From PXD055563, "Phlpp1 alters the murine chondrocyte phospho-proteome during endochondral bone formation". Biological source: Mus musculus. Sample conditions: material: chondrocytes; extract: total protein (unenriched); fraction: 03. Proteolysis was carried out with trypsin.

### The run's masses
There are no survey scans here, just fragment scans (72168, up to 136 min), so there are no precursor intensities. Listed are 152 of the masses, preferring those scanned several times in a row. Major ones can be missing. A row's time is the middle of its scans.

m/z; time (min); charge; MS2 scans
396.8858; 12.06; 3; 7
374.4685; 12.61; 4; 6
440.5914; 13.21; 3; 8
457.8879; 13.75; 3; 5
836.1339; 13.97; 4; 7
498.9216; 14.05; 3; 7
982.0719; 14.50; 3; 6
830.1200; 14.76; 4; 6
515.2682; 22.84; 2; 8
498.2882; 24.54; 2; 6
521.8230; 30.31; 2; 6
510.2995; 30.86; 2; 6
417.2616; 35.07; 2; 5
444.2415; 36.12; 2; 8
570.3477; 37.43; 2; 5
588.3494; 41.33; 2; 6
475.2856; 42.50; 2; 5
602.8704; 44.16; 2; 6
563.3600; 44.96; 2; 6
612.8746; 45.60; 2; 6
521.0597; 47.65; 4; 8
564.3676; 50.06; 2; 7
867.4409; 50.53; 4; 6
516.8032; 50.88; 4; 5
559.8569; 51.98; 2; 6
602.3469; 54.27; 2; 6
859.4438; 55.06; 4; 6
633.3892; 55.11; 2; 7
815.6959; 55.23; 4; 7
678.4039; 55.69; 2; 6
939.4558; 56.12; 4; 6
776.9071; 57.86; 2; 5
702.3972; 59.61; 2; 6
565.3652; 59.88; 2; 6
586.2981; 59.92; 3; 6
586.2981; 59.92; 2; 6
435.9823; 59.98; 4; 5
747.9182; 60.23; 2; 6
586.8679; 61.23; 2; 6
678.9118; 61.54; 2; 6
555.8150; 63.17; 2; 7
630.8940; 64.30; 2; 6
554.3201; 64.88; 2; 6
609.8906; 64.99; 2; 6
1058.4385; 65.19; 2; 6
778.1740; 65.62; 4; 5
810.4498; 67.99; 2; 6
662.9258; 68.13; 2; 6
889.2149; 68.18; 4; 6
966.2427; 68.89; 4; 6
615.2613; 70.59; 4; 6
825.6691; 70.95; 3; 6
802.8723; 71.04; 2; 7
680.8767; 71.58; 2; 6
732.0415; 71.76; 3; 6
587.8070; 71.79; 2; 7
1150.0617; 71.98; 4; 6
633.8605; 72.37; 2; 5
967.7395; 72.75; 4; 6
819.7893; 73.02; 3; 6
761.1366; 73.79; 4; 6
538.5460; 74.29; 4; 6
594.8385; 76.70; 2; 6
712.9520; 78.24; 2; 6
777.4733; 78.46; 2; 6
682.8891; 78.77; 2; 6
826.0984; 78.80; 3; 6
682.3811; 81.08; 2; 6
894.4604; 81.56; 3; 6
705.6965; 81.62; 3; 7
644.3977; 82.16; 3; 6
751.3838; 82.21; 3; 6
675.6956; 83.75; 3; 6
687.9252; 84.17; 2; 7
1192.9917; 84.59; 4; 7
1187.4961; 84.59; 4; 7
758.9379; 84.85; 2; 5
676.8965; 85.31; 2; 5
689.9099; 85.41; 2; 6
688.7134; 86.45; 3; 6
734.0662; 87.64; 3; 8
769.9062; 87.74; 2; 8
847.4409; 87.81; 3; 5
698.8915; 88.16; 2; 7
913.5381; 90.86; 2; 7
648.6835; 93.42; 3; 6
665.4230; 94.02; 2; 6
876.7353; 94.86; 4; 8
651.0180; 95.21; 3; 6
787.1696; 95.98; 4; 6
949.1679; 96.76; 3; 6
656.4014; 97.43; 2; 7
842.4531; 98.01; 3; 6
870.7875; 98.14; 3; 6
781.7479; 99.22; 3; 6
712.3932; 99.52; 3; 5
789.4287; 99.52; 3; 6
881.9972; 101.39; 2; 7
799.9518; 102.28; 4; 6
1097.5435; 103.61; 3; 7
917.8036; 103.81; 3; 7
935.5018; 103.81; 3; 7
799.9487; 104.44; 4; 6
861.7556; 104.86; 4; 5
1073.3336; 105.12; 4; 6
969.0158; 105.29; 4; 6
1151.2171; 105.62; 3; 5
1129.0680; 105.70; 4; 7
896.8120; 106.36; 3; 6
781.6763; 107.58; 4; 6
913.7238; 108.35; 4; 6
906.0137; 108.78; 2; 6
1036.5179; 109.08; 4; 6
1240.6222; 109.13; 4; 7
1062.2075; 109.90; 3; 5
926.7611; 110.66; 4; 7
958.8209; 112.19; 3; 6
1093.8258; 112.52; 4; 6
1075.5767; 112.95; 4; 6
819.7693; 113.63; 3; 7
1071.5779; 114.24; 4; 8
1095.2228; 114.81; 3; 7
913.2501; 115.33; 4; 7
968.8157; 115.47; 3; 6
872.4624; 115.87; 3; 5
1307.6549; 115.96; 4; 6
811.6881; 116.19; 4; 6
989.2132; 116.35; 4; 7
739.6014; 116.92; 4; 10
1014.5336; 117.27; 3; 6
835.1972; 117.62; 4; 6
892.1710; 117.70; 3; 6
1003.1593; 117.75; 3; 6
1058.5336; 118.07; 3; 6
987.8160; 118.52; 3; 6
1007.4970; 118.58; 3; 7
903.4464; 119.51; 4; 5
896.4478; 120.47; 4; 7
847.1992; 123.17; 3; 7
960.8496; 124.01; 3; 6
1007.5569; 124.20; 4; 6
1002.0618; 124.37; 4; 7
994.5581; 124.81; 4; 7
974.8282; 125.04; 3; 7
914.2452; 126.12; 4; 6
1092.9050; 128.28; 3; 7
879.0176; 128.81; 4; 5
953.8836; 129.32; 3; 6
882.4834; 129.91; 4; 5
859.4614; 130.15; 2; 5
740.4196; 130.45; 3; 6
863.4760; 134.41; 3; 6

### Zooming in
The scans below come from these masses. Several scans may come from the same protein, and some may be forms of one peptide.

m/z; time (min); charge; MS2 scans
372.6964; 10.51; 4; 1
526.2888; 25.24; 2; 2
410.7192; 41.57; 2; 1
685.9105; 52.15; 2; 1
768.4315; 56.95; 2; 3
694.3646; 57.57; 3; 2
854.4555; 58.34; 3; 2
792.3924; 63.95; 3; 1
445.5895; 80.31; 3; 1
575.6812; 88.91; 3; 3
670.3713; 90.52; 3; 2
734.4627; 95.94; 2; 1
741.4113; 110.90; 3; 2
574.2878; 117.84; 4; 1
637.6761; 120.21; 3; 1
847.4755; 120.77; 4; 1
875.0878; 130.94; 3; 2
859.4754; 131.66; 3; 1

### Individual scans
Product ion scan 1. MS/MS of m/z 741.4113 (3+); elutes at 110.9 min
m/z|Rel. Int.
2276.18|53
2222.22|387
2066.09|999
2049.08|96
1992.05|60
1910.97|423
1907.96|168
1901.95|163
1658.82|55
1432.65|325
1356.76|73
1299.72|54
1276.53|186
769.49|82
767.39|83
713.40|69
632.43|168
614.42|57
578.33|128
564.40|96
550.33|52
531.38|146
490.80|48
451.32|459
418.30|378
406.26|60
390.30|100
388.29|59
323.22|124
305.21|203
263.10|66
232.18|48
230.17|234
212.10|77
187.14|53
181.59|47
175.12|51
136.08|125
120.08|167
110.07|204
Annotated peaks:
y1: 451.32
y2: 564.40
y10: 1356.76
b1: 406.26
b4: 767.39
b11: 1432.65
b13: 1658.82
p: 2222.22
tag ion: 305.21
Sequences that fit: {"[+304.2071]-TMTEVGGSVEDLILK[+304.2071] and a sodium ion in place of a proton (+21.982 Da), position not fixed by the fragments": 0.40, "anything else": 0.60}
Source protein: Cathepsin D (Ctsd, P18242), if the peptide is right

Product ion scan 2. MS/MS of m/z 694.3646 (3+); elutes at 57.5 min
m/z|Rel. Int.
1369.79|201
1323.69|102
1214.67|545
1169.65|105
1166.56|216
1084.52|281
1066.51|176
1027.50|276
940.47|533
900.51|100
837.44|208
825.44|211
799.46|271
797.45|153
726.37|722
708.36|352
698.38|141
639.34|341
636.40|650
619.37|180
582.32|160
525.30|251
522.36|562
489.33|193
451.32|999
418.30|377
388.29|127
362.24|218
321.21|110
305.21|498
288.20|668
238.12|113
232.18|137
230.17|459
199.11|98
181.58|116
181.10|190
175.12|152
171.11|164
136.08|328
Annotated peaks:
y1: 451.32
y2: 522.36
y3: 636.40
y4: 799.46
y5: 900.51
b1: 362.24
b2: 525.30
b3: 582.32
b4: 639.34
b5: 726.37
b6: 825.44
b7: 940.47
b8: 1027.50
b9: 1084.52
y3-NH3: 619.37
b5-H2O: 708.36
b9-H2O: 1066.51
a5: 698.38
a6: 797.45
internal PT-CO: 171.11
internal PT-H2O: 181.10
internal PT: 199.11
imm. Y: 136.08
tag ion: 305.21
Sequences that fit: {"[+304.2071]-GYGGSVDSGPTYNAK[+304.2071]": 0.99}
Source protein: Disintegrin and metalloproteinase domain-containing protein 9 (Adam9, Q61072)

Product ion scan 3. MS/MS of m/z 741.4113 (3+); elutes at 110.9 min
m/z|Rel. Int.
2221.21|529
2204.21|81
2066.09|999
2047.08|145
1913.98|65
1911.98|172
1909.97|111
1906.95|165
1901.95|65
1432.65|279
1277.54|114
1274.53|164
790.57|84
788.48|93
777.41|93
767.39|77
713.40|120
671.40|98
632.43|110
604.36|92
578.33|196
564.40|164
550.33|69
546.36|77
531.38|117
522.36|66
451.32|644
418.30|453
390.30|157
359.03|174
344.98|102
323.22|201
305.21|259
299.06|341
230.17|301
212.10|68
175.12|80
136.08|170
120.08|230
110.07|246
Annotated peaks:
y1: 451.32
y2: 564.40
y4: 790.57
b4: 767.39
b11: 1432.65
tag ion: 305.21
Sequences that fit: {"[+304.2071]-TMTEVGGSVEDLILK[+304.2071] and a sodium ion in place of a proton (+21.982 Da), position not fixed by the fragments": 0.40, "anything else": 0.60}
Source protein: Cathepsin D (Ctsd, P18242), if the peptide is right

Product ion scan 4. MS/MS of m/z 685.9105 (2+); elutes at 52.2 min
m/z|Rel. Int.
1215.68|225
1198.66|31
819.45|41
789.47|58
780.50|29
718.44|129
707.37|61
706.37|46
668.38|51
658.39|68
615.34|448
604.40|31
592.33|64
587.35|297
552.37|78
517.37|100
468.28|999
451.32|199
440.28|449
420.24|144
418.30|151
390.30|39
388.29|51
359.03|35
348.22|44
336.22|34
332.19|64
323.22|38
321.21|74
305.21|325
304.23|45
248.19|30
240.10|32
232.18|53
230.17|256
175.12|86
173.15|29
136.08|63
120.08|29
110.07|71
Annotated peaks:
y1: 451.32
y2: 552.37
b1: 420.24
b3: 592.33
b4: 706.37
b5: 819.45
tag ion: 305.21
Sequences that fit: {"[+304.2071]-DTANLTK[+304.2071]": 0.90}
Source protein: Arf-GAP with SH3 domain, ANK repeat and PH domain-containing protein 2 (Asap2, Q7SIG6)

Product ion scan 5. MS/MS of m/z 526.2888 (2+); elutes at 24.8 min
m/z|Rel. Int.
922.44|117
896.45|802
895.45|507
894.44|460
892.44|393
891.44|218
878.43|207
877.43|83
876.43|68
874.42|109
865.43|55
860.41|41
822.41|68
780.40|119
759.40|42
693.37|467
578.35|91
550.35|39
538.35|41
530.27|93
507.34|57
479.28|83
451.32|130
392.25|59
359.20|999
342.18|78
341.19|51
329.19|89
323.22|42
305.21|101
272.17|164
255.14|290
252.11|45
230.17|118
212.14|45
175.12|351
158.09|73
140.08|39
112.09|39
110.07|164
Annotated peaks:
y1: 175.12
y2: 272.17
y3: 359.20
b1: 392.25
b2: 479.28
b3: 578.35
b4: 693.37
b5: 780.40
y1-NH3: 158.09
y2-NH3: 255.14
y3-H2O: 341.19
y3-NH3: 342.18
a3: 550.35
imm. R-NH3: 112.09
tag ion: 305.21
Sequences that fit: {"[+304.2071]-SSVDSPR": 0.99}
Source protein: Vinexin (Sorbs3, Q9R1Z8)

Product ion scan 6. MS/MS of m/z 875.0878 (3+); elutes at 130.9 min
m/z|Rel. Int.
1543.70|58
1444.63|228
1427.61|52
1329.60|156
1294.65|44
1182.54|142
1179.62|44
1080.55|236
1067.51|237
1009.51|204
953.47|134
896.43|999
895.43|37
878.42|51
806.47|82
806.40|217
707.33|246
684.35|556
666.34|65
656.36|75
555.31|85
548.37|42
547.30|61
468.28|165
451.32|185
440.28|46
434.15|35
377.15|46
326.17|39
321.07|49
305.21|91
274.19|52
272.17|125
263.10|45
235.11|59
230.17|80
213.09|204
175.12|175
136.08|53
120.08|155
Annotated peaks:
y1: 175.12
y2: 274.19
y4: 547.30
y5: 707.33
y6: 806.40
y7: 953.47
y8: 1067.51
y9: 1182.54
y10: 1329.60
y11: 1444.63
y12: 1543.70
b1: 468.28
b2: 555.31
b3: 684.35
b5: 896.43
b6: 1009.51
b7: 1080.55
b8: 1179.62
b9: 1294.65
y11-NH3: 1427.61
b3-H2O: 666.34
b5-H2O: 878.42
a1: 440.28
a3: 656.36
internal PD: 213.09
internal DF-CO: 235.11
internal DF: 263.10
internal C[+57.0215]C[+57.0215]: 321.07
internal PDL: 326.17
internal FDN: 377.15
internal C[+57.0215]C[+57.0215]L: 434.15
imm. F: 120.08
imm. Y: 136.08
tag ion: 305.21
Sequences that fit: {"[+304.2071]-YSEPDLAVDFDNFVC[+57.0215]C[+57.0215]LVR": 0.99}
Source protein: Calpain-1 catalytic subunit (Capn1, O35350)

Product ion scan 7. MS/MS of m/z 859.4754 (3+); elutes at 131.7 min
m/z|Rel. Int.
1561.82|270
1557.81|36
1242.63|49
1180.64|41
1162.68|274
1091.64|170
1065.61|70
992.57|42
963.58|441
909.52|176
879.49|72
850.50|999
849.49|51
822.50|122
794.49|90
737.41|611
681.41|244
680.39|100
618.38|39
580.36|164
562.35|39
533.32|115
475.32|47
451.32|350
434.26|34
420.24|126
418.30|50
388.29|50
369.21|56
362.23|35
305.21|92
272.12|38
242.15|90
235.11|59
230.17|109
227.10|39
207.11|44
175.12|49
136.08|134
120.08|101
Annotated peaks:
y1: 451.32
y2: 580.36
y3: 681.41
y4: 794.49
y5: 909.52
y7: 1065.61
y8: 1180.64
b1: 420.24
b2: 533.32
b3: 680.39
b4: 737.41
b5: 850.50
b6: 963.58
b7: 1091.64
b8: 1162.68
y2-H2O: 562.35
a5: 822.50
internal AY-CO: 207.11
internal AY: 235.11
internal LQ: 242.15
internal DGV: 272.12
imm. F: 120.08
imm. Y: 136.08
tag ion: 305.21
Sequences that fit: {"[+304.2071]-DIFGLLQAYADGVDLTEK[+304.2071]": 0.99}
Source protein: Arf-GAP with SH3 domain, ANK repeat and PH domain-containing protein 2 (Asap2, Q7SIG6)

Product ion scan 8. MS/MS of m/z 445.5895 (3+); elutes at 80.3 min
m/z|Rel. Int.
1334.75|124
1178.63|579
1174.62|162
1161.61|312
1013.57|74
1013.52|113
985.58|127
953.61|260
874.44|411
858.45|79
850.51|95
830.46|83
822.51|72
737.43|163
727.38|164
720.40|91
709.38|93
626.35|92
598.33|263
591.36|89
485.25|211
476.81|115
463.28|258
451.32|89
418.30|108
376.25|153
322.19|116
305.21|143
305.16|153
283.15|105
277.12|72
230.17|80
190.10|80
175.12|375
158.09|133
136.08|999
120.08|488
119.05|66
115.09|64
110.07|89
Annotated peaks:
y1: 175.12
y2: 322.19
y3: 485.25
y4: 598.33
y5: 727.38
y6: 874.44
b3: 737.43
b4: 850.51
b5: 1013.57
y1-NH3: 158.09
y2-NH3: 305.16
b2-NH3: 591.36
b3-NH3: 720.40
a4: 822.51
a5: 985.58
p: 1334.75
internal FE: 277.12
imm. F: 120.08
imm. Y: 136.08
tag ion: 305.21
Sequences that fit: {"[+304.2071]-RFELYFR": 0.99}
Source protein: DNA replication licensing factor MCM7 (Mcm7, Q61881)

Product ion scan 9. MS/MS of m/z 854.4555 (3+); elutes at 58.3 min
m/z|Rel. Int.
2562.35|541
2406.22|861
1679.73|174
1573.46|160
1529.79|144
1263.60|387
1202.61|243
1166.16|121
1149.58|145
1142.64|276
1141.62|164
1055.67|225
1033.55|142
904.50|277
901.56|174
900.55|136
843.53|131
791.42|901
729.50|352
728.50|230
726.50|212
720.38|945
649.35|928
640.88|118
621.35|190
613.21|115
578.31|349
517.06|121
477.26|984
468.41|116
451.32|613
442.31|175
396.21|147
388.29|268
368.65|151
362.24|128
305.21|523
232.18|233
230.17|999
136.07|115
Annotated peaks:
y1: 451.32
y2(2+): 442.31
y4: 1055.67
b1: 362.24
b2: 477.26
b3: 578.31
b4: 649.35
b5: 720.38
b6: 791.42
b7: 904.50
b8: 1033.55
b10: 1263.60
y6-H2O(2+): 640.88
a4: 621.35
tag ion: 305.21
Sequences that fit: {"[+304.2071]-GDTAAALEDDNEGDK[+304.2071]K[+304.2071]": 0.99}
Source protein: Eukaryotic translation initiation factor 5B (Eif5b, Q05D44)

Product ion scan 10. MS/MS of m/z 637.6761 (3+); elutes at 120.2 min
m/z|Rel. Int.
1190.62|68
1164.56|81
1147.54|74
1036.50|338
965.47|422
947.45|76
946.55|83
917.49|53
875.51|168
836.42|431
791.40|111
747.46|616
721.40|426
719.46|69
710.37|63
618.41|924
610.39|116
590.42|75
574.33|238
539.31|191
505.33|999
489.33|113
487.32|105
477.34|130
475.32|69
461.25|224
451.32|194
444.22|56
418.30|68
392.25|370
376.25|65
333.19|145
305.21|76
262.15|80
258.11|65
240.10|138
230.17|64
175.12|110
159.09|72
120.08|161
Annotated peaks:
y1: 175.12
y2: 262.15
y3: 333.19
y4: 461.25
y5: 574.33
y6: 721.40
y7: 836.42
y8: 965.47
y9: 1036.50
y10: 1164.56
b1: 392.25
b2: 505.33
b3: 618.41
b4: 747.46
b5: 875.51
b6: 946.55
b8: 1190.62
y4-NH3: 444.22
y8-H2O: 947.45
y10-NH3: 1147.54
b2-H2O: 487.32
a2: 477.34
a3: 590.42
a4: 719.46
internal EQ-H2O: 240.10
internal EQ: 258.11
imm. F: 120.08
tag ion: 305.21
Sequences that fit: {"[+304.2071]-SIIEQAEDFLQASR": 0.99}
Source protein: UPF0415 protein C7orf25 homolog (Q91WD4)

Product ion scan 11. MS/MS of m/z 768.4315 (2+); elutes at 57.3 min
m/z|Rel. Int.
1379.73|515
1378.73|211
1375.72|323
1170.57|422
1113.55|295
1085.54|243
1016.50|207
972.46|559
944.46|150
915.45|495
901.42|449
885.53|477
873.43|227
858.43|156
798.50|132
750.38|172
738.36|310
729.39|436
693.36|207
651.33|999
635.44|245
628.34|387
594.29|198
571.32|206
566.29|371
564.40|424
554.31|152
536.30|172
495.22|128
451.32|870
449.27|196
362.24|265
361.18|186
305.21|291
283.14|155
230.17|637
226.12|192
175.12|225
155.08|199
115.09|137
Annotated peaks:
y1: 451.32
y2: 564.40
y3: 635.44
y4: 798.50
y5: 885.53
b1: 362.24
b2: 449.27
b3: 536.30
b4: 651.33
b5: 738.36
b6: 901.42
b7: 972.46
b8: 1085.54
a6: 873.43
a7: 944.46
tag ion: 305.21
Sequences that fit: {"[+304.2071]-GSSN[+0.9840]SYAIK[+304.2071]": 0.99}
Source protein: Small ribosomal subunit protein uS7 (Rps5, P97461)

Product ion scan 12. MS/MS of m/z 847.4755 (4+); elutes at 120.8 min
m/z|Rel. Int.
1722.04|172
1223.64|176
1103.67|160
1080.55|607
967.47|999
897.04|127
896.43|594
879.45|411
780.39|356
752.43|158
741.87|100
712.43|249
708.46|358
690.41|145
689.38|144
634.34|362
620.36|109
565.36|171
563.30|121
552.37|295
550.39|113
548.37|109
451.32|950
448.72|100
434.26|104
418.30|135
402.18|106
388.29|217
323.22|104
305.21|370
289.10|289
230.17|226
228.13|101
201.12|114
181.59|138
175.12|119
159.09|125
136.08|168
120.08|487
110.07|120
Annotated peaks:
y1: 451.32
y2: 552.37
y4: 708.46
y8: 1103.67
y11: 1722.04
y12(2+): 897.04
b1: 434.26
b2: 563.30
b3: 634.34
b5: 896.43
b6: 967.47
b7: 1080.55
internal VT: 201.12
internal NI: 228.13
internal C[+57.0215]Q: 289.10
internal IC[+57.0215]Q: 402.18
internal AGK[+304.2071]E: 690.41
imm. F: 120.08
tag ion: 305.21
Sequences that fit: {"[+304.2071]-EEAFDAIC[+57.0215]QLIAGK[+304.2071]EPANIGVTK[+304.2071]": 0.99}
Source protein: Tubulin polymerization-promoting protein family member 3 (Tppp3, Q9CRB6)
Another precursor seems to contribute: [+304.2071]-TDVC[+57.0215]VFAAQEDLETM[+15.9949]QAFAQVFNK[+304.2071] (4+), giving y2 565.36, b3 620.36, y3 712.43, b4 780.39, b5 879.45

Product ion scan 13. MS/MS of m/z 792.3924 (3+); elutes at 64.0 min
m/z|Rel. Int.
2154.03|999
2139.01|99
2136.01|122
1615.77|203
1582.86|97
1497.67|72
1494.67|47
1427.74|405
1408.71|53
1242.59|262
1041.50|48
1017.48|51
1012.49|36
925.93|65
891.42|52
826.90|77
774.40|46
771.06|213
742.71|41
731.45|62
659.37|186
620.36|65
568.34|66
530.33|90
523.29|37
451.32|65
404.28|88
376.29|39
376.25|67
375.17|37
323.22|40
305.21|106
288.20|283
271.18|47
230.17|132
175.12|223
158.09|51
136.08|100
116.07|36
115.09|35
Annotated peaks:
y1: 175.12
y2: 288.20
y4: 530.33
y5: 659.37
y6: 774.40
y8: 1017.48
y10: 1242.59
b1: 376.25
b2: 523.29
y1-NH3: 158.09
y2-NH3: 271.18
p-CH4SO(3+): 771.06
imm. Y: 136.08
tag ion: 305.21
Sequences that fit: {"[+304.2071]-AM[+15.9949]YQYRPQNEDELELR": 0.99}
Source protein: Vinexin (Sorbs3, Q9R1Z8)

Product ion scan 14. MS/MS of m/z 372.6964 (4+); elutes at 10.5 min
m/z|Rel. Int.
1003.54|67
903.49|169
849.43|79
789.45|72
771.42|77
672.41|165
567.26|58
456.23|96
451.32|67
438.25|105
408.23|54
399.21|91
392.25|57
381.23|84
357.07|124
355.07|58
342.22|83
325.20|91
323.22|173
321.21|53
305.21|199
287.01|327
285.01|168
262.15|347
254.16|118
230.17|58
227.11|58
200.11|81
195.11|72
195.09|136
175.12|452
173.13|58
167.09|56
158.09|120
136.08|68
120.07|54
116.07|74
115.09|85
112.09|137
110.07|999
Annotated peaks:
y1: 175.12
y2: 262.15
y3: 399.21
y3(2+): 200.11
y4: 456.23
b1: 392.25
b5: 789.45
b6: 903.49
y1-NH3: 158.09
y5-H2O: 567.26
internal GH-CO: 167.09
internal GH: 195.09
internal RP: 254.16
imm. H: 110.07
imm. R-NH3: 112.09
tag ion: 305.21
Sequences that fit: {"[+304.2071]-SRPGSNEGHSR": 0.99}
Source protein: Adhesion G protein-coupled receptor A3 (Adgra3, Q7TT36)

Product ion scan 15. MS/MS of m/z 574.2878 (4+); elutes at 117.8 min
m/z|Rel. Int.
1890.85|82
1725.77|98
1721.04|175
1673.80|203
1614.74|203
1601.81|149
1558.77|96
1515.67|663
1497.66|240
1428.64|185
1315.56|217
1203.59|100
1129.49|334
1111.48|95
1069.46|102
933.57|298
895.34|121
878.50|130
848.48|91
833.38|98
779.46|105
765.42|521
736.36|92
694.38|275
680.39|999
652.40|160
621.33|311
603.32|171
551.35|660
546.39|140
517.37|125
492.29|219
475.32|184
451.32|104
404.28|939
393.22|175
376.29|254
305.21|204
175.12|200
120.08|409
Annotated peaks:
y1: 175.12
y3: 393.22
y4: 492.29
y5: 621.33
y6: 736.36
y11: 1315.56
y12: 1428.64
y13: 1515.67
y14: 1614.74
y16: 1890.85
b1: 404.28
b2: 551.35
b3: 680.39
b4: 779.46
b8: 1203.59
b11: 1558.77
b12: 1673.80
y5-H2O: 603.32
y7-NH3: 833.38
y13-H2O: 1497.66
y15-H2O: 1725.77
b5-H2O: 848.48
a1: 376.29
a3: 652.40
imm. F: 120.08
tag ion: 305.21
Sequences that fit: {"[+304.2071]-VFEVSLADLQNDEVAFR and a calcium ion in place of two protons (+37.947 Da), position not fixed by the fragments": 0.90}
Source protein: Small ribosomal subunit protein eS1 (Rps3a, P97351)

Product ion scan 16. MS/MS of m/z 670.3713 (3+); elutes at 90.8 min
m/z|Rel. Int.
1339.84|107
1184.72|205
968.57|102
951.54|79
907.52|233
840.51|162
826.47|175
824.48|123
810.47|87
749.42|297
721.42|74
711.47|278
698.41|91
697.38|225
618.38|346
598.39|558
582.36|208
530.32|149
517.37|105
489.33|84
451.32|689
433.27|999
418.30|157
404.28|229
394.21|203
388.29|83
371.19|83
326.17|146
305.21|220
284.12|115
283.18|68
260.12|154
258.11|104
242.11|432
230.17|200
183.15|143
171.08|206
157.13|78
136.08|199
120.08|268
Annotated peaks:
y1: 451.32
y2: 582.36
y3: 697.38
y4: 810.47
y5: 907.52
b1: 433.27
b2: 530.32
b4: 698.41
b5: 826.47
internal PLD: 326.17
internal PPAQ: 394.21
imm. F: 120.08
tag ion: 305.21
Sequences that fit: {"[+304.2071]-QPPAQFEPLDMK[+304.2071]": 0.99}
Source protein: DNA replication licensing factor MCM7 (Mcm7, Q61881)

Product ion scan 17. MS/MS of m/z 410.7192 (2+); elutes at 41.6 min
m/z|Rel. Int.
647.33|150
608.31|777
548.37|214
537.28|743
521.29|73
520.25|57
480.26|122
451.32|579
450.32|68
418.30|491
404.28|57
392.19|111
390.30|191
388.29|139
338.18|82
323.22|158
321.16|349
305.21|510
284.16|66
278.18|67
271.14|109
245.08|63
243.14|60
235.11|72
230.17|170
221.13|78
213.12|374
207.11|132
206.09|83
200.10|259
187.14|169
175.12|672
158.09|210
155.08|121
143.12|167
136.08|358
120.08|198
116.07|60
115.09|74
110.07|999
Annotated peaks:
y1: 175.12
y2: 338.18
y4: 480.26
y5: 537.28
y6: 608.31
b2: 213.12
b3: 284.16
y1-NH3: 158.09
y2-NH3: 321.16
y3-NH3: 392.19
y5-NH3: 520.25
internal AGA: 200.10
internal AY-CO: 207.11
internal AY: 235.11
internal AGAA: 271.14
imm. Y: 136.08
Sequences that fit: {"[+42.0106]-AVAGAAYR": 0.99}
Source protein: Activating signal cointegrator 1 (Trip4, Q9QXN3)

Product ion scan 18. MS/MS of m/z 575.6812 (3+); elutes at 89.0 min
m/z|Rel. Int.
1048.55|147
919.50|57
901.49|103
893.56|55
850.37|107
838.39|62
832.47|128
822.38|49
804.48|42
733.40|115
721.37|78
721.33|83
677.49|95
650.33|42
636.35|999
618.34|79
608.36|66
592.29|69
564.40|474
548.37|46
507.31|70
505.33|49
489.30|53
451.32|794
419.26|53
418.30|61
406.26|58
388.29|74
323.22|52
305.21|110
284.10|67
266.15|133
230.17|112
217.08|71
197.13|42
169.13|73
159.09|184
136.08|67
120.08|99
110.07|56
Annotated peaks:
y1: 451.32
y2: 564.40
y3: 677.49
y5: 893.56
b1: 406.26
b2: 507.31
b3: 636.35
b4: 733.40
b5: 832.47
b6: 919.50
b7: 1048.55
b2-H2O: 489.30
b3-H2O: 618.34
b6-H2O: 901.49
a3: 608.36
a5: 804.48
internal PV-CO: 169.13
internal PV: 197.13
internal SE: 217.08
tag ion: 305.21
Sequences that fit: {"[+304.2071]-TTEPVSELLK[+304.2071]": 0.99}
Source protein: Cathepsin D (Ctsd, P18242)

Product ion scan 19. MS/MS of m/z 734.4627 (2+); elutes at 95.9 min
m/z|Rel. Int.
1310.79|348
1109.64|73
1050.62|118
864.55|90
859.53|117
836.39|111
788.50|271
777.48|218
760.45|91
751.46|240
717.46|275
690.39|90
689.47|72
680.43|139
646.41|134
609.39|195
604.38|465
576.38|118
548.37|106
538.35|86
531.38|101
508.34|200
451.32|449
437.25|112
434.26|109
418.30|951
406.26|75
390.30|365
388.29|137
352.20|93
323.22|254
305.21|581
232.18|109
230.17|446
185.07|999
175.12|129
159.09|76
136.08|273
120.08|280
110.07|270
Annotated peaks:
y1: 451.32
y2: 508.34
y3: 609.39
y4: 680.43
y5: 751.46
y6: 864.55
y7: 1050.62
b1: 418.30
b2: 604.38
b3: 717.46
b4: 788.50
b5: 859.53
a1: 390.30
a2: 576.38
a3: 689.47
imm. W: 159.09
tag ion: 305.21
Sequences that fit: {"[+304.2071]-LWIAATGK[+304.2071]": 0.99}
Source protein: Activating signal cointegrator 1 (Trip4, Q9QXN3)

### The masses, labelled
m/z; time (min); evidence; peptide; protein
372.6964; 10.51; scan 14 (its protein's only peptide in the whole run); [+304.2071]-SRPGSNEGHSR; Adgra3 (rests on one peptide)
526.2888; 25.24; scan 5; [+304.2071]-SSVDSPR; Sorbs3
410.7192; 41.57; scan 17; [+42.0106]-AVAGAAYR; Trip4
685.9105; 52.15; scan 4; [+304.2071]-DTANLTK[+304.2071]; Asap2
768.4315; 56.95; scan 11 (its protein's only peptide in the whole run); [+304.2071]-GSSN[+0.9840]SYAIK[+304.2071]; Rps5 (rests on one peptide)
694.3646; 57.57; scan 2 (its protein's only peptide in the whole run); [+304.2071]-GYGGSVDSGPTYNAK[+304.2071]; Adam9 (rests on one peptide)
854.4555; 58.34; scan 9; [+304.2071]-GDTAAALEDDNEGDK[+304.2071]K[+304.2071]; Eif5b
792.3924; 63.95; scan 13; [+304.2071]-AM[+15.9949]YQYRPQNEDELELR; Sorbs3
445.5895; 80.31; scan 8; [+304.2071]-RFELYFR; Mcm7
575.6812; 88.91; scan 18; [+304.2071]-TTEPVSELLK[+304.2071]; Ctsd
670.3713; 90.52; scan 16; [+304.2071]-QPPAQFEPLDMK[+304.2071]; Mcm7
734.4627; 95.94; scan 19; [+304.2071]-LWIAATGK[+304.2071]; Trip4
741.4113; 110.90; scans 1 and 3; [+304.2071]-TMTEVGGSVEDLILK[+304.2071] plus a sodium ion in place of a proton (+21.982 Da), site not determined (only a guess); Ctsd, if the peptide is right
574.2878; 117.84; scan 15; [+304.2071]-VFEVSLADLQNDEVAFR plus a calcium ion in place of two protons (+37.947 Da), site not determined; Rps3a
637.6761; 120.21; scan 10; [+304.2071]-SIIEQAEDFLQASR; UPF0415 protein C7orf25 homolog (Q91WD4)
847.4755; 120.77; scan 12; [+304.2071]-EEAFDAIC[+57.0215]QLIAGK[+304.2071]EPANIGVTK[+304.2071]; Tppp3
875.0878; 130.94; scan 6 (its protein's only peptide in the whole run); [+304.2071]-YSEPDLAVDFDNFVC[+57.0215]C[+57.0215]LVR; Capn1 (rests on one peptide)
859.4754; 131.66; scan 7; [+304.2071]-DIFGLLQAYADGVDLTEK[+304.2071]; Asap2

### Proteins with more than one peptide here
- Scans 4 and 7: 2 peptides of Arf-GAP with SH3 domain, ANK repeat and PH domain-containing protein 2 (Asap2, Q7SIG6). These scans cover residues 561-578 and 744-750 of its 958 residues.
- Scans 5 and 13: 2 peptides of Vinexin (Sorbs3, Q9R1Z8). These scans cover residues 187-193 and 681-696 of its 733 residues.
- Scans 8 and 16: 2 peptides of DNA replication licensing factor MCM7 (Mcm7, Q61881). These scans cover residues 133-139 and 546-557 of its 719 residues.
- Scans 17 and 19: 2 peptides of Activating signal cointegrator 1 (Trip4, Q9QXN3). These scans cover residues 2-9 and 467-474 of its 581 residues.